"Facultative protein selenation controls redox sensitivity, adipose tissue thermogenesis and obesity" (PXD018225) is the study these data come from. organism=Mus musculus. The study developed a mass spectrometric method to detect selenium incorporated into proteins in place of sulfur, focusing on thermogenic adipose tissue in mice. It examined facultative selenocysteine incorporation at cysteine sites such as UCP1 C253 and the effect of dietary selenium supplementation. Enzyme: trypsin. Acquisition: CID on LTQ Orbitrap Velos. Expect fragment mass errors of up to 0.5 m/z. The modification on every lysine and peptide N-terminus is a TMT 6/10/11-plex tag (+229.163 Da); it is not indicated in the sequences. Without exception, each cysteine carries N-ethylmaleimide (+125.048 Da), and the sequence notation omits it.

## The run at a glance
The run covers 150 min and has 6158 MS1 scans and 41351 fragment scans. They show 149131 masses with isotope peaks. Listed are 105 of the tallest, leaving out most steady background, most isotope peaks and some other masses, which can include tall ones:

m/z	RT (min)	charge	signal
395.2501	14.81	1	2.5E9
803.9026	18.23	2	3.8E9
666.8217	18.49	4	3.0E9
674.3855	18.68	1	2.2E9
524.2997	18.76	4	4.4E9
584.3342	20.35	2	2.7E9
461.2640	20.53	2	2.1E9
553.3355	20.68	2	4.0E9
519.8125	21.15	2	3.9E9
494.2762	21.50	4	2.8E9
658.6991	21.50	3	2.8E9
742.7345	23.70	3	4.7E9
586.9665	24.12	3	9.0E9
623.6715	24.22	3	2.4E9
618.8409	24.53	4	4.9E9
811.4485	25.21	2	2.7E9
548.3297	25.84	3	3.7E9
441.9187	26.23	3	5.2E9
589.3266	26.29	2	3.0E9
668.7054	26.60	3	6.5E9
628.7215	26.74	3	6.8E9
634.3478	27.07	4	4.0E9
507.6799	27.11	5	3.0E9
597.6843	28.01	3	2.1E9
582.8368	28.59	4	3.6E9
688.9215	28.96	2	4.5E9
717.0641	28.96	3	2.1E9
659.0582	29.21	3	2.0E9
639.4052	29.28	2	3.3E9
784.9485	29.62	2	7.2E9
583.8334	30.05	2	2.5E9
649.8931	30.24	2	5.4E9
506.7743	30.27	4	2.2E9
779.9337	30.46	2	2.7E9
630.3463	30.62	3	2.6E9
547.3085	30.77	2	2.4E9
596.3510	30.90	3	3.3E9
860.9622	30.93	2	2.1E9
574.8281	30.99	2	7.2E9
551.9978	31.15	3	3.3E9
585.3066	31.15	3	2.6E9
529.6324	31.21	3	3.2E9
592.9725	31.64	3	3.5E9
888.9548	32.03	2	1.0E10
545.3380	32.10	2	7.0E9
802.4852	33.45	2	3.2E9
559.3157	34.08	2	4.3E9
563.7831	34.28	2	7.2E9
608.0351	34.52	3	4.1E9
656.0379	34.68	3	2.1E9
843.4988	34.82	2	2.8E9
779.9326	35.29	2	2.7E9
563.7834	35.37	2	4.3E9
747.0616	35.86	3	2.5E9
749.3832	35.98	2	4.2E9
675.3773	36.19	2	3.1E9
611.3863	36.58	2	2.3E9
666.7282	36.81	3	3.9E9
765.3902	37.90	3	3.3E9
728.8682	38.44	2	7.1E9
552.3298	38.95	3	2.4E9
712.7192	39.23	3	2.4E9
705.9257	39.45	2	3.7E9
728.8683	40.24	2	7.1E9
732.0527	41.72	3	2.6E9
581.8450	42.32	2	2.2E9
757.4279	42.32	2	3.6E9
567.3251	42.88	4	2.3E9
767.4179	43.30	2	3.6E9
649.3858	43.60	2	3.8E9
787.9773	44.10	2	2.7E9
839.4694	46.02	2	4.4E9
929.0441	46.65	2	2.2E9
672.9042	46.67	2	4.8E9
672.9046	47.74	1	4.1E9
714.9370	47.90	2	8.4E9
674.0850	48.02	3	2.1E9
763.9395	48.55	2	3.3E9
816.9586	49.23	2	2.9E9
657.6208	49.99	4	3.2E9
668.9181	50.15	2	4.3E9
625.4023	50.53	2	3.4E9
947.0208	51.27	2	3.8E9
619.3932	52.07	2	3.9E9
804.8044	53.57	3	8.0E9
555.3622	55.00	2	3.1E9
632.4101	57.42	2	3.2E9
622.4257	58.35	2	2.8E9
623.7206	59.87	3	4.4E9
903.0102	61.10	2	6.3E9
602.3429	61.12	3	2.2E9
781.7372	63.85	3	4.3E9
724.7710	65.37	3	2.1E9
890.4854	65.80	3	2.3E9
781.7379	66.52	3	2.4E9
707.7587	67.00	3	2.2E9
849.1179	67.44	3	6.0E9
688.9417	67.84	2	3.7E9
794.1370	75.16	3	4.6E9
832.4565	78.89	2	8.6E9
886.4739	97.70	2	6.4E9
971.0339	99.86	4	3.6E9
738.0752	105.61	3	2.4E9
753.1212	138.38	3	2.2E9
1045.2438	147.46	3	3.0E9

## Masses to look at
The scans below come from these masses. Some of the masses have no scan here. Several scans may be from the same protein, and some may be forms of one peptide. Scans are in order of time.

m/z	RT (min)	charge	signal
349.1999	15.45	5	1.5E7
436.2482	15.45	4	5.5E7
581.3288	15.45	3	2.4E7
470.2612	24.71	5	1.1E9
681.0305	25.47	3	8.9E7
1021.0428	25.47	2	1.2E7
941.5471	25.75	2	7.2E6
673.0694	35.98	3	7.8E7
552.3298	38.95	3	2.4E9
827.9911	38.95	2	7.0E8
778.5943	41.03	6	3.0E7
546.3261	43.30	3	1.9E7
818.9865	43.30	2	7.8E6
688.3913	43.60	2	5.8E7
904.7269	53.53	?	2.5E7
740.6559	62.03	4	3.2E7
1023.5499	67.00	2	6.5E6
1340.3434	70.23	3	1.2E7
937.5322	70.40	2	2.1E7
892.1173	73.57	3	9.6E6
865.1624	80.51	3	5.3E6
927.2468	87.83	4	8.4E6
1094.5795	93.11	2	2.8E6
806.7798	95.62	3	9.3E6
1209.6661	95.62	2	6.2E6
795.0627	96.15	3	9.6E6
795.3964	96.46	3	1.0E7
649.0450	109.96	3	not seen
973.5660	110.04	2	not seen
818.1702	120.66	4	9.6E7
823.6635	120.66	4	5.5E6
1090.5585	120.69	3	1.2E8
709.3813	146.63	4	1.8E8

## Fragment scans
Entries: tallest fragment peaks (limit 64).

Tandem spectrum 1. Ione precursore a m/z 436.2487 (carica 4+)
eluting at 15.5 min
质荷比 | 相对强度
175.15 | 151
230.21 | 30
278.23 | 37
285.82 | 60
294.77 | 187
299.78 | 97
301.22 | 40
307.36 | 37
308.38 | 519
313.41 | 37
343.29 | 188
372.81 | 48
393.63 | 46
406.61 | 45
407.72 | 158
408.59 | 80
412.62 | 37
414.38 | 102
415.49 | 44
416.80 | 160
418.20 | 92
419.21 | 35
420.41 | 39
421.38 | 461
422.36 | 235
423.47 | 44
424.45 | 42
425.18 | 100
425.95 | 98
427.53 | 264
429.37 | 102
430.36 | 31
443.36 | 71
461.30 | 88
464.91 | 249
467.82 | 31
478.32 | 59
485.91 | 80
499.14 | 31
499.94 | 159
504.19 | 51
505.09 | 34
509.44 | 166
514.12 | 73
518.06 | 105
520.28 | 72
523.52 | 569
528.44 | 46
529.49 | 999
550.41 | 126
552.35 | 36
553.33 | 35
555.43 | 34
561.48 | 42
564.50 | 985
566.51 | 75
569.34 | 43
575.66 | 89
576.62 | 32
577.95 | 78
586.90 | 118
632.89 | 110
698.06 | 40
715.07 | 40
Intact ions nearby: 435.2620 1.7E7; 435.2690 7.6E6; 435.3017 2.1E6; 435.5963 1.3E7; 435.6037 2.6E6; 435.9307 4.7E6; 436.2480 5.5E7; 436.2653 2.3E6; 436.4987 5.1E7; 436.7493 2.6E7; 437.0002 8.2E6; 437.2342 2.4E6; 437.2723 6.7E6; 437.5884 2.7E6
Sequence: AIRDEAIEHFRR, confident
Fragment assignments:
175.15: y1
301.22: b1
308.38: y4^2
343.29: b4^2
407.72: b5^2
414.38: b2
429.37: y6^2
461.30: y3-NH3
464.91: y7^2
478.32: y3
499.94: b7^2
523.52: b11^3
529.49: y8^2
552.35: b3-H2O
564.50: b8^2
586.90: y9^2
632.89: b9^2

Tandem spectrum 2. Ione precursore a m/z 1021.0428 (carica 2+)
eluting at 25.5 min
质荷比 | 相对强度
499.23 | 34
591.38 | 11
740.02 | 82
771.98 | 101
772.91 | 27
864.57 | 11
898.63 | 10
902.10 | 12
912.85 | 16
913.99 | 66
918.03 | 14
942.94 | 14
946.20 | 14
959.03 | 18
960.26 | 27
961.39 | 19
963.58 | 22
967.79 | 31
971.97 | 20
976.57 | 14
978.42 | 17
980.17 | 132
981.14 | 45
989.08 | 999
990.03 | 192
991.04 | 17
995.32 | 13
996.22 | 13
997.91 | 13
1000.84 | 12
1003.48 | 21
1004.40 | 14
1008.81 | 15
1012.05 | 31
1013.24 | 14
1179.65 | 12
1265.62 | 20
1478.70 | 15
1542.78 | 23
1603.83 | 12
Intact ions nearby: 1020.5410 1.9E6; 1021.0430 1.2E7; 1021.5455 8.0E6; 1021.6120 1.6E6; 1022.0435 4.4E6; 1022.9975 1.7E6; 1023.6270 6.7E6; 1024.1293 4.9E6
Sequence: GPDGRPLQEVIM[+15.9949]EQAR, fairly confident
Fragment assignments:
499.23: b3
771.98: y13^2
1012.05: precursor-H2O^2
1179.65: b9
1542.78: y13

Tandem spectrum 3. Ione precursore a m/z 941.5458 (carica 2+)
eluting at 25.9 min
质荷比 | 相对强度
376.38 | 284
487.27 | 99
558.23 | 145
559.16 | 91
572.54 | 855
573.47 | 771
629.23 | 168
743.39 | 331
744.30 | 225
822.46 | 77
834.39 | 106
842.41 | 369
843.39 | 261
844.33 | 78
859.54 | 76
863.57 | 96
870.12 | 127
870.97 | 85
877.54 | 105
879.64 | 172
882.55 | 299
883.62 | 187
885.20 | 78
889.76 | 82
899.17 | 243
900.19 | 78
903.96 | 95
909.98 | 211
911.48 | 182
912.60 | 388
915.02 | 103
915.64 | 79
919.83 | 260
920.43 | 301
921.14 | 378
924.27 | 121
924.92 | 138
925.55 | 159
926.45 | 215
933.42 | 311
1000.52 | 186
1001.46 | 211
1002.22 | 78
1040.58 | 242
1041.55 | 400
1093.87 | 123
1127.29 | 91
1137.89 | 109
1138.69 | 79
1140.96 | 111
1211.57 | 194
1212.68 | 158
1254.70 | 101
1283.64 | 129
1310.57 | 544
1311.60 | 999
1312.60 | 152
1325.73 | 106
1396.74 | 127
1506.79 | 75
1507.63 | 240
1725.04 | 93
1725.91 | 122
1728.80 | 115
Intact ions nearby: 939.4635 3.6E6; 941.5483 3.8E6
Sequence: GAEAANVTGPGGVPVK, confident
Fragment assignments:
376.38: y1
487.27: b3
558.23: b4
572.54: y3
629.23: b5
743.39: b6
842.41: b7
882.55: y7
883.62: y7 M+1
915.64: a8
925.55: b8-H2O
926.45: b8-NH3
933.42: precursor-NH3^2
1000.52: b9
1040.58: y9
1211.57: b12
1212.68: b12 M+1
1310.57: b13
1506.79: b15

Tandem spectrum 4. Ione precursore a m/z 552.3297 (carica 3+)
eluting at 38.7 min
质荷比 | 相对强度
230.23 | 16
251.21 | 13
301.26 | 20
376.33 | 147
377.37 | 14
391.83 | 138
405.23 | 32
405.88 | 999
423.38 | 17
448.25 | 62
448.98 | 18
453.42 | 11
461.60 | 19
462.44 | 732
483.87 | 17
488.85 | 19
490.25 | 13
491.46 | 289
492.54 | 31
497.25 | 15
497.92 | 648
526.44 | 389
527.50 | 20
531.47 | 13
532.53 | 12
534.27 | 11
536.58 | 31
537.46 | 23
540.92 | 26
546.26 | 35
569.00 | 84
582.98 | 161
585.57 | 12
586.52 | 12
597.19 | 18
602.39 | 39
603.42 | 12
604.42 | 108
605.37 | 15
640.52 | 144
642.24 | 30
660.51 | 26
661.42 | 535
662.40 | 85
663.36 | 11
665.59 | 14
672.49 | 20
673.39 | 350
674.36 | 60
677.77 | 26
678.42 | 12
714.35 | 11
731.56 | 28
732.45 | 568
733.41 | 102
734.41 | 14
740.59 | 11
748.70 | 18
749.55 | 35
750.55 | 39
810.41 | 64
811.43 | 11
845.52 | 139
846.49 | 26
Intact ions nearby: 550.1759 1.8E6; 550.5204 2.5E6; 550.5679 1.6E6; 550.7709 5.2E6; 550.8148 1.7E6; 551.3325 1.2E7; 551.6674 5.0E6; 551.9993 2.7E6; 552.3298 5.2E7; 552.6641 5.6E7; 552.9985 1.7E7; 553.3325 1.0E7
Sequence: APGFAHLAGLDK, confident
Fragment assignments:
376.33: y1
377.37: y1 M+1
405.88: b6^2
462.44: b7^2
491.46: y2
492.54: y2 M+1
497.92: b8^2
526.44: b9^2
582.98: b10^2
602.39: b4
603.42: b4 M+1
604.42: y3
605.37: y3 M+1
640.52: b11^2
661.42: y4
662.40: y4 M+1
673.39: b5
674.36: b5 M+1
732.45: y5
733.41: y5 M+1
810.41: b6
811.43: b6 M+1
845.52: y6
846.49: y6 M+1

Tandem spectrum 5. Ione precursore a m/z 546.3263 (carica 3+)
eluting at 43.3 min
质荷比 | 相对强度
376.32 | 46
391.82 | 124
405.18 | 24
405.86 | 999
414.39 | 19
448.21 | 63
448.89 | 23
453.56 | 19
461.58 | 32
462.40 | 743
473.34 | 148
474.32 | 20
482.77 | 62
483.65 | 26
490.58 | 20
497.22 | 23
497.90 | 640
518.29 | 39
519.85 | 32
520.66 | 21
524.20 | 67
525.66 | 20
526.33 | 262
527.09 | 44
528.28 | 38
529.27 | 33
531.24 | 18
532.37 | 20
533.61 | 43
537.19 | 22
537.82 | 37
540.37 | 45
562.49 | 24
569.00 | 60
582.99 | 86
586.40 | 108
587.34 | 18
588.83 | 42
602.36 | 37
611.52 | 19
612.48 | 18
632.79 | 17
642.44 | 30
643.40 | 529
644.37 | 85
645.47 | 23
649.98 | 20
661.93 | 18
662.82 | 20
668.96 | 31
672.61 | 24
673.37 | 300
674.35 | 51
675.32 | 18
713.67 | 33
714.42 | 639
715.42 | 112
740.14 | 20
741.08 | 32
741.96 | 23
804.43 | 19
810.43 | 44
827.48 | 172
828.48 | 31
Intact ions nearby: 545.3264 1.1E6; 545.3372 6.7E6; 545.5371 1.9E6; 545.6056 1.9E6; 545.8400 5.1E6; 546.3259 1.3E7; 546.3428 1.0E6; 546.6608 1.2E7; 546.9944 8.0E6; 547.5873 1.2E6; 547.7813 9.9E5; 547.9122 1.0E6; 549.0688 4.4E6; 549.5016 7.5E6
Compared with scan 4, the neutral mass is about 18.01 Da lighter. The peaks in common include that scan's b4, b5, b6, b6^2, b7^2, b8^2, b9^2 and y1. Moved by the same mass: scan 4's y2 to 473.34, y3 to 586.40, y4 to 643.40, y5 to 714.42, y6 to 827.48.
Sequence: APGFAHLAGLD[-18.0106]K, fairly confident
Fragment assignments:
376.32: y1
405.86: b6^2
462.40: b7^2
473.34: y2
474.32: y2 M+1
482.77: y7^2
497.90: b8^2
526.33: b9^2
582.99: b10^2 or y9-H2O^2
586.40: y3
587.34: y3 M+1
602.36: b4
643.40: y4
644.37: y4 M+1
668.96: y11^2
673.37: b5
674.35: b5 M+1
714.42: y5
715.42: y5 M+1
810.43: b6
827.48: y6
828.48: y6 M+1

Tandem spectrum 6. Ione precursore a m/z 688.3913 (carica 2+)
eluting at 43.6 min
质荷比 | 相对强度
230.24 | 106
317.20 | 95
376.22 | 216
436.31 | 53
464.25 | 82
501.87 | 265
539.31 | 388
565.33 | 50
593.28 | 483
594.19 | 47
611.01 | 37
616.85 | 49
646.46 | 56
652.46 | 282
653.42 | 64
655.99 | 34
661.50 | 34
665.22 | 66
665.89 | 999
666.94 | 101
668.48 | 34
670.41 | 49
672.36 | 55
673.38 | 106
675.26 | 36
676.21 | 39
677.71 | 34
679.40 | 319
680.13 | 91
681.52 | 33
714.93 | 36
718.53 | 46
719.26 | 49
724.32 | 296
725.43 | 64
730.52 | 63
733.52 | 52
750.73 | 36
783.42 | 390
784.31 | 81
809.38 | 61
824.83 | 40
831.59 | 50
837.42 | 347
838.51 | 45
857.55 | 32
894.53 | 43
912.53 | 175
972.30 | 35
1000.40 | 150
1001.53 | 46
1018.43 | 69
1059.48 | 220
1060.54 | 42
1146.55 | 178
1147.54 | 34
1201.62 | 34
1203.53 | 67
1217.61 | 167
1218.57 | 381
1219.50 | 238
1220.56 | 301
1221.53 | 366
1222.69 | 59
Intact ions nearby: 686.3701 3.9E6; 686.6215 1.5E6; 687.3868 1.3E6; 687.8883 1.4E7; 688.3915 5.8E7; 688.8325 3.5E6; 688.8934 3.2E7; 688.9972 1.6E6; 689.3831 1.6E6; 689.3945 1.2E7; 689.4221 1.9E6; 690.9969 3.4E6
Sequence: SFEMLYK, confident
Fragment assignments:
317.20: b1
376.22: y1
436.31: a2
464.25: b2
539.31: y2
565.33: a3
593.28: b3
594.19: b3 M+1
652.46: y3
653.42: y3 M+1
679.40: precursor-H2O^2
680.13: precursor-NH3^2
724.32: b4
725.43: b4 M+1
783.42: y4
784.31: y4 M+1
809.38: a5
837.42: b5
838.51: b5 M+1
894.53: y5-H2O
912.53: y5
1000.40: b6
1001.53: b6 M+1
1059.48: y6
1060.54: y6 M+1

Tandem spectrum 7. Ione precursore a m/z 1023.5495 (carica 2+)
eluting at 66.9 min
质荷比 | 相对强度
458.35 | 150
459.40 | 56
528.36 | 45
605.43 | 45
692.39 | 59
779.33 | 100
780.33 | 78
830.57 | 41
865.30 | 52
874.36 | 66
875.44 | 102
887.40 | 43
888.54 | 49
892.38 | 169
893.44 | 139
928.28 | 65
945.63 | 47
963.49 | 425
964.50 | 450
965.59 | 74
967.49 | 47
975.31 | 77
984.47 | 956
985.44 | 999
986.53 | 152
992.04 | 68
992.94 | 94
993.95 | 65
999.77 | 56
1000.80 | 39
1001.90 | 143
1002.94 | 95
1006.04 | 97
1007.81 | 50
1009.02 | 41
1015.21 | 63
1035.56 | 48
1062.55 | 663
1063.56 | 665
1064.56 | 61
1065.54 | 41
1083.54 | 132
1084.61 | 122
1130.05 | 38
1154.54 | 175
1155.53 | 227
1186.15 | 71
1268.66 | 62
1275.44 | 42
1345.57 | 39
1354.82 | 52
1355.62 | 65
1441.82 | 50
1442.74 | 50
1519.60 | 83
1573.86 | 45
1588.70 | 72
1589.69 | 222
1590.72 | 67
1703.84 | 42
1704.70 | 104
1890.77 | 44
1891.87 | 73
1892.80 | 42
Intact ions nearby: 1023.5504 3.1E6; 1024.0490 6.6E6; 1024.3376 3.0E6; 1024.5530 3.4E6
Sequence: IDFSSIAVPGTSNPQQR, confident
Fragment assignments:
458.35: b2
459.40: b2 M+1
528.36: y4
605.43: b3
692.39: b4
779.33: b5
830.57: y7
874.36: b6-H2O
875.44: b6-NH3
887.40: y8
892.38: b6
945.63: b7-H2O
963.49: b7
967.49: y9-NH3
984.47: y9
1062.55: b8
1083.54: y10
1154.54: y11
1441.82: y14
1442.74: y14 M+1
1588.70: y15
1703.84: y16

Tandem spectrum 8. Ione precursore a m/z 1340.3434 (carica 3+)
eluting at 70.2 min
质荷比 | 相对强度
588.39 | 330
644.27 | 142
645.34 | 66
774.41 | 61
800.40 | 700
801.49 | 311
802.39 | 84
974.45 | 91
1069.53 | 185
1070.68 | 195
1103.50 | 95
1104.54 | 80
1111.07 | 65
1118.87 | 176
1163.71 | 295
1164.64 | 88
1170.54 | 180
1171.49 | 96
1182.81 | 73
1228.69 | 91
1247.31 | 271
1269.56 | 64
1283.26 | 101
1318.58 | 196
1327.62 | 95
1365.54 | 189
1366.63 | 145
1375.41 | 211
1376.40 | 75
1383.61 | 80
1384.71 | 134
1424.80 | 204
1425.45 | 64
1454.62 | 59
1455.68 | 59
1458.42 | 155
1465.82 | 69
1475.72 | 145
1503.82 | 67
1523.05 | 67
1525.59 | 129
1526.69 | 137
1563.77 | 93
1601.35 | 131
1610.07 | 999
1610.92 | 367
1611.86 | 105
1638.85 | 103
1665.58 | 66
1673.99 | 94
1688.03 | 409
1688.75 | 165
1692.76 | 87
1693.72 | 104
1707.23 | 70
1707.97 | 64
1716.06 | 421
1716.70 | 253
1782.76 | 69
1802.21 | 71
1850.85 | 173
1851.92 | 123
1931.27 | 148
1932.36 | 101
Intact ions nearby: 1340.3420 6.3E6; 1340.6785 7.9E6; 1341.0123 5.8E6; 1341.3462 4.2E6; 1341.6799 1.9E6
Sequence: SVGDGETVEFDVVEGEKGAEAANVTGPDGVPVEGSR isolated at M+1, fairly confident
Fragment assignments:
588.39: b4
644.27: y6
645.34: b5
774.41: b6
800.40: y8
801.49: y8 M+1
974.45: b8
1069.53: y11
1070.68: y20^2
1103.50: b9
1104.54: b9 M+1
1163.71: y22^2
1170.54: y12
1171.49: y12 M+1
1247.31: b20^2
1269.56: y13
1327.62: y25^2
1365.54: b11
1375.41: b23^2
1383.61: y14
1384.71: y26^2
1424.80: b24^2
1454.62: y15
1455.68: y15 M+1
1458.42: y27^2
1475.72: b25^2
1503.82: b26^2
1523.05: y28^2
1525.59: y16
1526.69: y16 M+1
1563.77: b13
1610.07: b28^2
1688.03: b30^2
1692.76: b14
1693.72: b14 M+1
1716.06: y32^2
1782.76: y19
1802.21: y34^2
1850.85: a16 or b33^2

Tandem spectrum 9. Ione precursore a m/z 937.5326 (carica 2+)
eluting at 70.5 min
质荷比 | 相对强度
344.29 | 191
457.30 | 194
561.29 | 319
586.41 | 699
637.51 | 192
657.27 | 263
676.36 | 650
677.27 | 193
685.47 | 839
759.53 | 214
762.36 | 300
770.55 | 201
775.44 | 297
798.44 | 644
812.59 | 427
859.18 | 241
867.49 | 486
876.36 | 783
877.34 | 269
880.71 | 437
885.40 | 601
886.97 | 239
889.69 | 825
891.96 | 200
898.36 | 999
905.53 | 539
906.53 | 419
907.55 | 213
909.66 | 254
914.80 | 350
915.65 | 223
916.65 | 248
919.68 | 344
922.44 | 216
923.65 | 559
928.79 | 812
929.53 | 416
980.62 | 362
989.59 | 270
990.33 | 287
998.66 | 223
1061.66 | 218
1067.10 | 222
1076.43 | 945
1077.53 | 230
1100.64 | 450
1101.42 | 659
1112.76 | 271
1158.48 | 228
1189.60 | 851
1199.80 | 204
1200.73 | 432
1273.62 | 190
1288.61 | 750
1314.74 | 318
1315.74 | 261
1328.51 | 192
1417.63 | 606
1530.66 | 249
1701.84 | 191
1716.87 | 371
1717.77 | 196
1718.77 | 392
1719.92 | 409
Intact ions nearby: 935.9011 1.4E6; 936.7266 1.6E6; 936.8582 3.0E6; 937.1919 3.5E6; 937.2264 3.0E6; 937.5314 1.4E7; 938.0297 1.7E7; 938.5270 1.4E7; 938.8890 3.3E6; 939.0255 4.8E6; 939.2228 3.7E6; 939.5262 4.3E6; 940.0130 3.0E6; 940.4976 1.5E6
Sequence: NIEVLSLNGCTK, confident
Fragment assignments:
344.29: b1
457.30: b2
586.41: b3
657.27: a4
685.47: b4
762.36: y4
798.44: b5
876.36: y5
877.34: y5 M+1
885.40: b6
928.79: precursor-H2O^2
989.59: y6
998.66: b7
1076.43: y7
1077.53: y7 M+1
1189.60: y8
1288.61: y9
1417.63: y10
1530.66: y11

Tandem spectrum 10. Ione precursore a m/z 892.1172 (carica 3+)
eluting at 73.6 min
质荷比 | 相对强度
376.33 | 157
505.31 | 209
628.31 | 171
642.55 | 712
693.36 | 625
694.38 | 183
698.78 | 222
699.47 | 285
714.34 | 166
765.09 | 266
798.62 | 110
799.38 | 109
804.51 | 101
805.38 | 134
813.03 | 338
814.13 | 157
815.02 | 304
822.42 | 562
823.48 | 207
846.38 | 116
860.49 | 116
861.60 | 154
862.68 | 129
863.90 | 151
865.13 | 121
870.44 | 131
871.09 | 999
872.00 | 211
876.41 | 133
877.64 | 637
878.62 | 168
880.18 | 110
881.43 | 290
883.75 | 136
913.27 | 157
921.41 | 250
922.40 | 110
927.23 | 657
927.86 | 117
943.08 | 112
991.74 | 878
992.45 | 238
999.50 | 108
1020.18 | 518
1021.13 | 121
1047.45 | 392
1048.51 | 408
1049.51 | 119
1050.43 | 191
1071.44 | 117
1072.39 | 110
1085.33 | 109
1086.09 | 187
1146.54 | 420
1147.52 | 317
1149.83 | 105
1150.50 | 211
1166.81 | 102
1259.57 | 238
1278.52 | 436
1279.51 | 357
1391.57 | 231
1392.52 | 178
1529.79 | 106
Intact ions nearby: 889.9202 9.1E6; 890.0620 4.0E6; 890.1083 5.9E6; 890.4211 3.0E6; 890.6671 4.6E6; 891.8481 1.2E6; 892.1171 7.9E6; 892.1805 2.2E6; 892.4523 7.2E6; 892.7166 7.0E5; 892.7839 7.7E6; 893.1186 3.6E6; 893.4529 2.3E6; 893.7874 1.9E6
Sequence: LGEGQFGEVHLCEVEGMEK, confident
Fragment assignments:
376.33: y1
505.31: y2
642.55: b10^2
693.36: y4
694.38: y4 M+1
698.78: b11^2
714.34: b5
765.09: y10^2
805.38: y5-NH3 or y11-H2O^2
813.03: b12^2
822.42: y5
823.48: y5 M+1
877.64: b13^2
921.41: y6
922.40: y6 M+1
927.23: b14^2
991.74: b15^2
1020.18: b16^2
1047.45: b8
1050.43: y7
1085.33: b17^2
1146.54: b9
1147.52: b9 M+1
1150.50: b18^2
1166.81: y18^2
1278.52: y8
1279.51: y8 M+1
1391.57: y9
1392.52: y9 M+1

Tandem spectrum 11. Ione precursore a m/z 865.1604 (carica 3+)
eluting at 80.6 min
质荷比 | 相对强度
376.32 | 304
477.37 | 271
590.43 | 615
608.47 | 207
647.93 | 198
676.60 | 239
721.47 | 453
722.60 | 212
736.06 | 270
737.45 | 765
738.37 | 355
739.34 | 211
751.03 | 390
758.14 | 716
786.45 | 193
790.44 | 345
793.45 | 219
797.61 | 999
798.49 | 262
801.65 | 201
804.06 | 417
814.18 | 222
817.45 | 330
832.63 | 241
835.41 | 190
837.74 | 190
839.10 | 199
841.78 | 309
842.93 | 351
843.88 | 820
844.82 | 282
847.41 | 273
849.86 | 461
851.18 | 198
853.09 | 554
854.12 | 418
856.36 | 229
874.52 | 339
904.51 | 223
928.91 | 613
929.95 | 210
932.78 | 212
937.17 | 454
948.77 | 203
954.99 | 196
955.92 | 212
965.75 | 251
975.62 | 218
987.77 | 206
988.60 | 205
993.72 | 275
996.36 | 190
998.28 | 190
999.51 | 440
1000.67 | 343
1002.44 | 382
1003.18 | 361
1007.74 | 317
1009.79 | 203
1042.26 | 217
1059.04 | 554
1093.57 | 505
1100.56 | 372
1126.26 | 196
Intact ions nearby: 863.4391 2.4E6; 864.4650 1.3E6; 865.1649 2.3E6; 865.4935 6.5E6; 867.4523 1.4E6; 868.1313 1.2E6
Sequence: LHQLPFQPTADELHFLTK, confident
Fragment assignments:
376.32: y1
477.37: y2
590.43: y3
608.47: b3
721.47: b4
722.60: b4 M+1
737.45: y4
738.37: y4 M+1
751.03: y11^2
804.06: b12^2
874.52: y5
928.91: b14^2
937.17: y14^2
993.72: y15^2 or b15-H2O^2
1002.44: b15^2
1059.04: b16^2
1093.57: b7
1126.26: y17^2

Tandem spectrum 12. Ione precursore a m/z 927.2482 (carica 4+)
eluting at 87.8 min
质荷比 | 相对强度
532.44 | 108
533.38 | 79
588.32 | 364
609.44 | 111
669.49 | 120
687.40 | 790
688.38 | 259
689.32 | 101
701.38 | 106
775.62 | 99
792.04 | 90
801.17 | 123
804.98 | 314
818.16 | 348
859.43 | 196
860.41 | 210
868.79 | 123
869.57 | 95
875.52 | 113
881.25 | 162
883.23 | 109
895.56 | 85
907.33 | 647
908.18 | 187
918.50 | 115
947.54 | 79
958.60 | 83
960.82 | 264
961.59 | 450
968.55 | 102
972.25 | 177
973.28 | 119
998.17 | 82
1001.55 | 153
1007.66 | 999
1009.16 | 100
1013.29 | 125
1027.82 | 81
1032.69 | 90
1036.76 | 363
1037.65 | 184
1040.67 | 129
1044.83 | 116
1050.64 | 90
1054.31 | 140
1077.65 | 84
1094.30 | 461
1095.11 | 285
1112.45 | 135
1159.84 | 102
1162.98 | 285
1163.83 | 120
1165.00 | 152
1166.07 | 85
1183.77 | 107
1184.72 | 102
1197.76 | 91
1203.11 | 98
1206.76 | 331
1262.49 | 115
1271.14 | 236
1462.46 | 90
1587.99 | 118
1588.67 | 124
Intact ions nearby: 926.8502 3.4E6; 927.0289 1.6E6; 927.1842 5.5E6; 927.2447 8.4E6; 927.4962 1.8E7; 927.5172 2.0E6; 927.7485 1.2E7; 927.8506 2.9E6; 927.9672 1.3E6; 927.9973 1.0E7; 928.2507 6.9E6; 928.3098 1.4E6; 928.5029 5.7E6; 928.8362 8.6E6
Sequence: SEAAVPPWVESHDEETIQQQILALSADKR, fairly confident
Fragment assignments:
532.44: y2
588.32: b4
687.40: b5
688.38: b5 M+1
701.38: y4-NH3
775.62: y18^3
818.16: b13^2
881.25: b7
907.33: y14^2
918.50: y6
972.25: y15^2
1036.76: y16^2
1054.31: b17^2
1094.30: y17^2
1162.98: y18^2
1587.99: b27^2

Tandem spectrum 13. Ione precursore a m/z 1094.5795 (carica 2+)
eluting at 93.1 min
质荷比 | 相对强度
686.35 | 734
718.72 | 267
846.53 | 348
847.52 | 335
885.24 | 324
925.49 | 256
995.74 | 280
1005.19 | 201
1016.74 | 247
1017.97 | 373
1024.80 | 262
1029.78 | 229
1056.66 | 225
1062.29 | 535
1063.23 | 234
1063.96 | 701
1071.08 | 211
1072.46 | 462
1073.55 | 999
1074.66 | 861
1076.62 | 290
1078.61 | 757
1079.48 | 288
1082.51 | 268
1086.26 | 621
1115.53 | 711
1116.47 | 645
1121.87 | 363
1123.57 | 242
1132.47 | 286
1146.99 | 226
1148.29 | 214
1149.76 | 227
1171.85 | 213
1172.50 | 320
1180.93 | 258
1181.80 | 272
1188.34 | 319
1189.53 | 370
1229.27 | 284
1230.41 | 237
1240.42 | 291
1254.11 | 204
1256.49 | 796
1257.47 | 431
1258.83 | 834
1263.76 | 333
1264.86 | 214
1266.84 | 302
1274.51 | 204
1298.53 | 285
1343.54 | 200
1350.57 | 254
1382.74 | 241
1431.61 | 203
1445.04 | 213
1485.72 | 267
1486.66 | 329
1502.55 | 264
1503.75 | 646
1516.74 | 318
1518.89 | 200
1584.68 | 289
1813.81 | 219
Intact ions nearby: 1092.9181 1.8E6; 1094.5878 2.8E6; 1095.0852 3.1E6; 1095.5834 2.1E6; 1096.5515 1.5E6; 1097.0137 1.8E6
Sequence: ICDQWDNLGALTQK, fairly confident
Fragment assignments:
686.35: b3
846.53: y6
1056.66: y8-NH3
1073.55: y8
1074.66: y8 M+1
1115.53: b6

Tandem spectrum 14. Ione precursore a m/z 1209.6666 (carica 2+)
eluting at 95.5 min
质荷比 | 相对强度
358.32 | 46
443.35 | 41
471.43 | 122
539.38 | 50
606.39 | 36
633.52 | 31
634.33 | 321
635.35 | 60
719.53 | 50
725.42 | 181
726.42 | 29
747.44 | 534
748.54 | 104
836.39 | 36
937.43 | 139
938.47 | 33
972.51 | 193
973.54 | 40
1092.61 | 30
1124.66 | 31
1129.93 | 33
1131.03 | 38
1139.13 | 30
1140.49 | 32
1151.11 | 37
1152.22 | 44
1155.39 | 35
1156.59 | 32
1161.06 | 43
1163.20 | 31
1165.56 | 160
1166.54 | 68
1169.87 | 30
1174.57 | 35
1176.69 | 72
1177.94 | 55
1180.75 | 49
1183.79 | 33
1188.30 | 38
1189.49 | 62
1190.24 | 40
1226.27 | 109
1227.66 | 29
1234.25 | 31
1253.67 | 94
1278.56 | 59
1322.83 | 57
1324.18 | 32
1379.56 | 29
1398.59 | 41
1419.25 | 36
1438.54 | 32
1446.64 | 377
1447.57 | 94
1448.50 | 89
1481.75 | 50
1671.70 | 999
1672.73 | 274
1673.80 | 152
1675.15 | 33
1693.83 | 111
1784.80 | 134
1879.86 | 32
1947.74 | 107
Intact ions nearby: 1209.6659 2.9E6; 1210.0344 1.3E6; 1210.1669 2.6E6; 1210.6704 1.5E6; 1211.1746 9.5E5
Sequence: QIYLPQPALCPDSVYK, confident
Fragment assignments:
443.35: a2
471.43: b2
539.38: y2
606.39: a3
634.33: b3
635.35: b3 M+1
719.53: a4
725.42: y4
726.42: y4 M+1
747.44: b4
748.54: b4 M+1
836.39: y12^2
937.43: y6
938.47: y6 M+1
972.51: b6
973.54: b6 M+1
1140.49: b8
1165.56: y7
1166.54: y7 M+1
1253.67: b9
1278.56: y8
1446.64: y10
1447.57: y10 M+1
1481.75: b10
1671.70: y12
1672.73: y12 M+1
1693.83: b12
1784.80: y13
1879.86: b14
1947.74: y14

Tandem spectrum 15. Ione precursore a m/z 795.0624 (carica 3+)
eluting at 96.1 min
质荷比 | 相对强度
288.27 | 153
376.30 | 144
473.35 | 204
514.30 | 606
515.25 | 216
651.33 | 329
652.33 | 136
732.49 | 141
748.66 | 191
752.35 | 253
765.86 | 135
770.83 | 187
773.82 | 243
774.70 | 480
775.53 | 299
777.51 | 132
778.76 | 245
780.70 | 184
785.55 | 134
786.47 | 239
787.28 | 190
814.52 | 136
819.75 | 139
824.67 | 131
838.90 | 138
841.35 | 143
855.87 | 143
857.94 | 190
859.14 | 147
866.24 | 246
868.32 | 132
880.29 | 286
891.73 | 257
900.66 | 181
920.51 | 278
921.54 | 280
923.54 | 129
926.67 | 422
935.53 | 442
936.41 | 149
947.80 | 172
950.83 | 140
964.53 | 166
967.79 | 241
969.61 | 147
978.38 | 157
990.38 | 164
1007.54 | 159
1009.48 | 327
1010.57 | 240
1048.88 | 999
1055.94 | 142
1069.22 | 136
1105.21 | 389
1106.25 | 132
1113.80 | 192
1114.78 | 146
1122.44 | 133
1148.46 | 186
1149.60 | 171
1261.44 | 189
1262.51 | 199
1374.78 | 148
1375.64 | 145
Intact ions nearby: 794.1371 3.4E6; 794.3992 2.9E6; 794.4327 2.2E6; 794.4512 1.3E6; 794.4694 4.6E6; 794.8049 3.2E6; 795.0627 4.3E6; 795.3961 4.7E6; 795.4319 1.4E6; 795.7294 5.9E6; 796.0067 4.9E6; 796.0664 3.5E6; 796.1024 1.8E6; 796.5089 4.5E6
Sequence: TCFVDCLIEQTHPEIR, confident
Fragment assignments:
288.27: y2
514.30: y4
515.25: y4 M+1
651.33: y5
652.33: y5 M+1
732.49: y11^2
752.35: y6
857.94: b11-H2O^2
880.29: y7
920.51: b5
926.67: b12-H2O^2
935.53: b12^2
1009.48: y8
1010.57: y8 M+1
1048.88: b14^2
1105.21: b15^2
1122.44: y9
1148.46: b6
1149.60: b6 M+1
1261.44: b7
1374.78: b8
1375.64: b8 M+1

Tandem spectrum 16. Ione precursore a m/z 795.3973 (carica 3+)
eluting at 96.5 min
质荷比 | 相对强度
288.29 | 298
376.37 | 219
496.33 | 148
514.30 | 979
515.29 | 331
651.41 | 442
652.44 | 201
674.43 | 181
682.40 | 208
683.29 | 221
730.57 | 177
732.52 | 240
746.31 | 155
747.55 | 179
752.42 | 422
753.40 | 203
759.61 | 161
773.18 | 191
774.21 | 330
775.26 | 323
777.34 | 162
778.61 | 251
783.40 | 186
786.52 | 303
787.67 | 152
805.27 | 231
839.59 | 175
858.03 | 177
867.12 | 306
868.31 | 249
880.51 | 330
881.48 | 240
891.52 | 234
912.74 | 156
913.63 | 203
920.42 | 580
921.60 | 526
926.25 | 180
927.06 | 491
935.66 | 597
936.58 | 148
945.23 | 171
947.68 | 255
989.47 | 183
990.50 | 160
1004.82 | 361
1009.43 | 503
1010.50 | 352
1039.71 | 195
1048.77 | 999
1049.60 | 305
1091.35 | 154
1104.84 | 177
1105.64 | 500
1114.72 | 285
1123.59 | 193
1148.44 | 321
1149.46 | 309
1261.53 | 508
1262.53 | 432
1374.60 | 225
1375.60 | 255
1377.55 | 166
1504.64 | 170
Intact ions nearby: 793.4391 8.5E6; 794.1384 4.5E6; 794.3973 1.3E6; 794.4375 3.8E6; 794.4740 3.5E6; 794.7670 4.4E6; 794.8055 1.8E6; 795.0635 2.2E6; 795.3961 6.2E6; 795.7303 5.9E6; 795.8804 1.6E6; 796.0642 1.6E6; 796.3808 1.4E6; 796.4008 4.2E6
Sequence: TCFVDCLIEQTHPEIR isolated at M+1, confident
Fragment assignments:
288.29: y2
496.33: y4-H2O or y8-H2O^2
514.30: y4
515.29: y4 M+1
651.41: y5
652.44: y5 M+1
732.52: y11^2
752.42: y6
753.40: y6 M+1
839.59: y13^2
858.03: b11-H2O^2
867.12: b11^2
880.51: y7
881.48: y7 M+1
920.42: b5
935.66: b12^2
1009.43: y8
1010.50: y8 M+1
1039.71: b14-H2O^2
1048.77: b14^2
1104.84: b15^2
1148.44: b6
1261.53: b7
1262.53: b7 M+1
1374.60: b8

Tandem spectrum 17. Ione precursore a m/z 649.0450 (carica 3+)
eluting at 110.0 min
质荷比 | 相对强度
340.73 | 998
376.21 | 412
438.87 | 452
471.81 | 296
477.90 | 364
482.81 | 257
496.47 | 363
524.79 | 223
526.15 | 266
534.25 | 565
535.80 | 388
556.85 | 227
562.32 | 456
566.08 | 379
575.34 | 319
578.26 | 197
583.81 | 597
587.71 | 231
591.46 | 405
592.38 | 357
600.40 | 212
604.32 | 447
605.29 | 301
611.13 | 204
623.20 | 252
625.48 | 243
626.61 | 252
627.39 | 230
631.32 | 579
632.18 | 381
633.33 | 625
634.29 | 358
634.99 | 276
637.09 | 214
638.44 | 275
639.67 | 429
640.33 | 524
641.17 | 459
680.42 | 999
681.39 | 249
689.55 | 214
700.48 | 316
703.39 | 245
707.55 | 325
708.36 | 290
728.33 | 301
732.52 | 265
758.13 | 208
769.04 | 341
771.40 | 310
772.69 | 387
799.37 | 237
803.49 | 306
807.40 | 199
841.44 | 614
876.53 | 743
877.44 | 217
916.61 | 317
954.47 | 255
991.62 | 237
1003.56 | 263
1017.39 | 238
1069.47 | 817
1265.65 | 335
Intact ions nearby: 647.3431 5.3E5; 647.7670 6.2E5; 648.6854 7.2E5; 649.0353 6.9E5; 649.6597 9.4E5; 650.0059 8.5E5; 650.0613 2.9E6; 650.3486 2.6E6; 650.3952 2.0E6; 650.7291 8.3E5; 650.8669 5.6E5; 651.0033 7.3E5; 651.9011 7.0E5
Sequence: VNGCLLDPVPPVLVR, fairly confident
Fragment assignments:
340.73: y6^2
438.87: y8^2
496.47: y9^2
583.81: b8^2
600.40: y11-H2O^2
633.33: b9^2
680.42: y6
681.39: y6 M+1
728.33: b4
841.44: b5
876.53: y8
877.44: y8 M+1
954.47: b6
991.62: y9
1069.47: b7
1265.65: b9

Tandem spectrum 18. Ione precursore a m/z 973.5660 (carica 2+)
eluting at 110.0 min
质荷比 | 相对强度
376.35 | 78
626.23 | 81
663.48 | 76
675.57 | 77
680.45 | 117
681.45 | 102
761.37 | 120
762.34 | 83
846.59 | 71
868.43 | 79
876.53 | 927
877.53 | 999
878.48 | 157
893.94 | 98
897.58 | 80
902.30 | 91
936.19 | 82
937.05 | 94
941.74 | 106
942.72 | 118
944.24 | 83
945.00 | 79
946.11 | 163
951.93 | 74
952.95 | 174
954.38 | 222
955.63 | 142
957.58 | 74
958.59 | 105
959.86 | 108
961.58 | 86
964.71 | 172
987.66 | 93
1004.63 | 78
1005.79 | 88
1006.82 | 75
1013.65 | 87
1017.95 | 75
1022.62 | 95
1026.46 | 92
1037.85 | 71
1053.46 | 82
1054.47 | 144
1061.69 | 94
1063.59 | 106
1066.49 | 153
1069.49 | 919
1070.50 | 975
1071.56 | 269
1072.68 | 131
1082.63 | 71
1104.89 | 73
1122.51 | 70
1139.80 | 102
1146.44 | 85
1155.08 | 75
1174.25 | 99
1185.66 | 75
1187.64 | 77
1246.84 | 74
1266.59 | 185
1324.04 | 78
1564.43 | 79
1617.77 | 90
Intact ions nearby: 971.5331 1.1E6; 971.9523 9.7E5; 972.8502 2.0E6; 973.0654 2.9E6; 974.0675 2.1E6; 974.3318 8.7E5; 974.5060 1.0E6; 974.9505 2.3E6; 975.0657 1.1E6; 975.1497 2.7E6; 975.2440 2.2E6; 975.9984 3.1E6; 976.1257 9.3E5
Sequence: VN[+0.9840]GCLLDPVPPVLVR, doubtful; else VNGCLLDPVPPVLVR isolated at M+1, doubtful
Fragment assignments under the best match:
663.48: y6-NH3
680.45: y6
876.53: y8
964.71: precursor-H2O^2
1053.46: b7-NH3
1070.50: b7
1071.56: b7 M+1
1266.59: b9
1617.77: y14

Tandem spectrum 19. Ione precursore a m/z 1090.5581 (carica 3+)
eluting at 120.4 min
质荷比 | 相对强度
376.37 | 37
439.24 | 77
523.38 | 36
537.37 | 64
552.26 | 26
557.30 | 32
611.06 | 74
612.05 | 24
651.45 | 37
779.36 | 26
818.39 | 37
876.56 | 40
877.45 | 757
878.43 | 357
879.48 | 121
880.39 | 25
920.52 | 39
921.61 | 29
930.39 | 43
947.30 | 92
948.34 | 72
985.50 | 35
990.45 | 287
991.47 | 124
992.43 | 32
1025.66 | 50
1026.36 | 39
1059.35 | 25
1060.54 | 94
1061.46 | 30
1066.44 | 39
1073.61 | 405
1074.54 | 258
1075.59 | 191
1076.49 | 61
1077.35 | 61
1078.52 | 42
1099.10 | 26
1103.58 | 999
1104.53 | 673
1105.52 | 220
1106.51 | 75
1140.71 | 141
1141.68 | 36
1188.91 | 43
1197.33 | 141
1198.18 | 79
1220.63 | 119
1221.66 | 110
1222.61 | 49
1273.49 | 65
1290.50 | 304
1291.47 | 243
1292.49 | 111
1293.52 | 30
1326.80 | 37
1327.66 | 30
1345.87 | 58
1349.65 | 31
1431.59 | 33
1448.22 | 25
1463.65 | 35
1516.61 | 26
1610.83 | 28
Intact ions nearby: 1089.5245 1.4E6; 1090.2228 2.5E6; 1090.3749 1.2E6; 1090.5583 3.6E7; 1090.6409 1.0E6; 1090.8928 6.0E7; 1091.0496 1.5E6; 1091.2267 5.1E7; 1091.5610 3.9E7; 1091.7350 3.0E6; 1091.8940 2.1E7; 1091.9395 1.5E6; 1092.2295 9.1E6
Sequence: SSEMNVLIPTEGGDFNEFPVPEQFK, confident
Fragment assignments:
523.38: y2
537.37: y7^2
651.45: y3
877.45: y5 or b6
920.52: y14^2
990.45: b7
991.47: b7 M+1
1025.66: b17^2
1073.61: y7
1074.54: y7 M+1
1099.10: b18^2
1103.58: b8
1104.53: b8 M+1
1140.71: y18^2
1197.33: y19^2 or b20^2
1220.63: y8
1221.66: y8 M+1
1349.65: y9
1463.65: y10
1610.83: y11

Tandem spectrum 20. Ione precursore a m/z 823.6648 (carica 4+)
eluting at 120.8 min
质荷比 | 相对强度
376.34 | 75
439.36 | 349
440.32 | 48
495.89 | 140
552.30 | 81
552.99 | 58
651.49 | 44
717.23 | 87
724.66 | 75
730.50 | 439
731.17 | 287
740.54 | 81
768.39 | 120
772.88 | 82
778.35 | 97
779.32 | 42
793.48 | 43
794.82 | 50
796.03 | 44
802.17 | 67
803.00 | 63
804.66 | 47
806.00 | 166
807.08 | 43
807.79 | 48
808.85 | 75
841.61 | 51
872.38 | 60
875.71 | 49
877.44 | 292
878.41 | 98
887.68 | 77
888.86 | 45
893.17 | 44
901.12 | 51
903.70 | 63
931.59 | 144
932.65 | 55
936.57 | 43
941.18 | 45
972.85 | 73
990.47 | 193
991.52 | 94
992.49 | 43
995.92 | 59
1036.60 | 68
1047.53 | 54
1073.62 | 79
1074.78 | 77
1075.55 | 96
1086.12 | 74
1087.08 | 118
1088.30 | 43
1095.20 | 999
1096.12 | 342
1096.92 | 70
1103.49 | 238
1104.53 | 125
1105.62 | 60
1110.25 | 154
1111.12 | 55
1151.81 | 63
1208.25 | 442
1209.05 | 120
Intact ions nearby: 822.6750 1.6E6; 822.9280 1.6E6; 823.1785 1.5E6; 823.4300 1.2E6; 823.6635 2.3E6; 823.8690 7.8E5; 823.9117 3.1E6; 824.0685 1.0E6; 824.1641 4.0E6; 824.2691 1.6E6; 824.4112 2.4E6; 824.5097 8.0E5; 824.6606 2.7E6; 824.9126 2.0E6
Sequence: SSEMNVLIPTEGGDFNEFPVPEQFK, carrying a sodium ion in place of a proton (+21.982 Da) at an undetermined site, tentative
Fragment assignments:
439.36: y5^2 or b6^2
495.89: b7^2
552.30: b8^2
772.88: b13^2
778.35: b5
779.32: b5 M+1
806.00: y11^2
877.44: y5 or b6
931.59: y14^2
990.47: b7
991.52: b7 M+1
995.92: y15^2
1036.60: b17^2
1073.62: y7
1075.55: a8
1095.20: y17^2
1103.49: b8
1104.53: b8 M+1
1110.25: b18^2
1208.25: y19^2 or b20^2

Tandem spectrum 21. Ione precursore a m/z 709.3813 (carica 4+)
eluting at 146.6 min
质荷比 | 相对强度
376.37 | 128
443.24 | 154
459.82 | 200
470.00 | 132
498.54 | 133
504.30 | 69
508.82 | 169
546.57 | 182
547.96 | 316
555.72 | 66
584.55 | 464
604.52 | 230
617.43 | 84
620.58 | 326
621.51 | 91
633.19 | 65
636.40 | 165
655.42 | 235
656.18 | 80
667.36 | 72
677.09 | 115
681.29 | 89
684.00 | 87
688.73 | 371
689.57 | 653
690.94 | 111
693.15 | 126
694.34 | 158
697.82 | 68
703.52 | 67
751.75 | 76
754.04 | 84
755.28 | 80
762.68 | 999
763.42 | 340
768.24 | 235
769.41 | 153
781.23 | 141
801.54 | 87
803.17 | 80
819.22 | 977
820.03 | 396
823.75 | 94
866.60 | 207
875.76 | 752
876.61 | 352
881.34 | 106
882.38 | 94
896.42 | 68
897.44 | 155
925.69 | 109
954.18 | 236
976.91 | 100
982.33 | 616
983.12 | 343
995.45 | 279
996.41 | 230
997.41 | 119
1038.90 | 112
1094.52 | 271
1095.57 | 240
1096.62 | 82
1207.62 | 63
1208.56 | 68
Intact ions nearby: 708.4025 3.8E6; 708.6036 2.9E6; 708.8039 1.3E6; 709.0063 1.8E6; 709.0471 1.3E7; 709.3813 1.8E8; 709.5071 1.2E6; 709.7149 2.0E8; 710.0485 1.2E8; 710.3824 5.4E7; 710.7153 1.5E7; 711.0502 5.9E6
Sequence: unknown

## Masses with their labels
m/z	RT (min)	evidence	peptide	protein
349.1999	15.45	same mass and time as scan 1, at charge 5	AIRDEAIEHFRR	Ndufaf1
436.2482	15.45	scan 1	AIRDEAIEHFRR	Ndufaf1
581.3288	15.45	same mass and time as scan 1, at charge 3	AIRDEAIEHFRR	Ndufaf1
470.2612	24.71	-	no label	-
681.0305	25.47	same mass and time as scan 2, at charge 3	GPDGRPLQEVIM[+15.9949]EQAR	Ndufaf1
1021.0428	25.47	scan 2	GPDGRPLQEVIM[+15.9949]EQAR	Ndufaf1
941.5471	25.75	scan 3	GAEAANVTGPGGVPVK	a variant or close relative of Ybx3
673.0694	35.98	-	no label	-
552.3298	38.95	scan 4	APGFAHLAGLDK	Ndufs2
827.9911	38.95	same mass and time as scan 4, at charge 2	APGFAHLAGLDK	Ndufs2
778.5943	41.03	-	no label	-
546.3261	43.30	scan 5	APGFAHLAGLD[-18.0106]K	Ndufs2
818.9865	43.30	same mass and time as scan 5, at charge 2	APGFAHLAGLD[-18.0106]K	Ndufs2
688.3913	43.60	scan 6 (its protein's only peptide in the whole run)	SFEMLYK	Svep1 (rests on one peptide)
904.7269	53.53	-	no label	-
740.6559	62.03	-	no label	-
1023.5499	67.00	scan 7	IDFSSIAVPGTSNPQQR	Ddi2
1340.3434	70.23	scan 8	SVGDGETVEFDVVEGEKGAEAANVTGPDGVPVEGSR isolated at M+1	Ybx3
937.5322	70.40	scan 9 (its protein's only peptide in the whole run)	NIEVLSLNGCTK	Fbxl20 (rests on one peptide)
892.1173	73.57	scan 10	LGEGQFGEVHLCEVEGMEK	Ddr2
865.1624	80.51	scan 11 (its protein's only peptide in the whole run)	LHQLPFQPTADELHFLTK	Mast2 (rests on one peptide)
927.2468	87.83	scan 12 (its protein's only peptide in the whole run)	SEAAVPPWVESHDEETIQQQILALSADKR	Syap1 (rests on one peptide)
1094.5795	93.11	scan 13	ICDQWDNLGALTQK	Actn1
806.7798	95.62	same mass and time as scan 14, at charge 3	QIYLPQPALCPDSVYK	Ddr2
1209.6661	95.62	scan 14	QIYLPQPALCPDSVYK	Ddr2
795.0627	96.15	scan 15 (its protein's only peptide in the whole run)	TCFVDCLIEQTHPEIR	Eftud2 (rests on one peptide)
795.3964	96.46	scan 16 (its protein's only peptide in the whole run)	TCFVDCLIEQTHPEIR isolated at M+1	Eftud2 (rests on one peptide)
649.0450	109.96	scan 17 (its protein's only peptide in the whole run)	VNGCLLDPVPPVLVR	Sik2 (rests on one peptide)
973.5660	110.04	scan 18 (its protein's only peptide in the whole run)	VN[+0.9840]GCLLDPVPPVLVR (only a guess)	Sik2, if the peptide is right (rests on one peptide)
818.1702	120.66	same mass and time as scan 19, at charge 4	SSEMNVLIPTEGGDFNEFPVPEQFK	Cap1
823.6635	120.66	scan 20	SSEMNVLIPTEGGDFNEFPVPEQFK with a sodium ion in place of a proton (+21.982 Da); the site is not settled (only a guess)	Cap1, if the peptide is right
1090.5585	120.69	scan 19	SSEMNVLIPTEGGDFNEFPVPEQFK	Cap1
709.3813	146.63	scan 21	no label	-

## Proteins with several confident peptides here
- Scans 1 and 2: 2 peptides of Complex I intermediate-associated protein 30, mitochondrial (Ndufaf1, Q9CWX2). These scans cover residues 86-97 and 108-123 of its 328 residues.
- Scans 3 and 8: 2 peptides of Y-box-binding protein 3 (Ybx3, Q9JKB3) or of its close relatives.
- Scans 10 and 14: 2 peptides of Discoidin domain-containing receptor 2 (Ddr2, Q62371). These scans cover residues 569-587 and 810-825 of its 854 residues.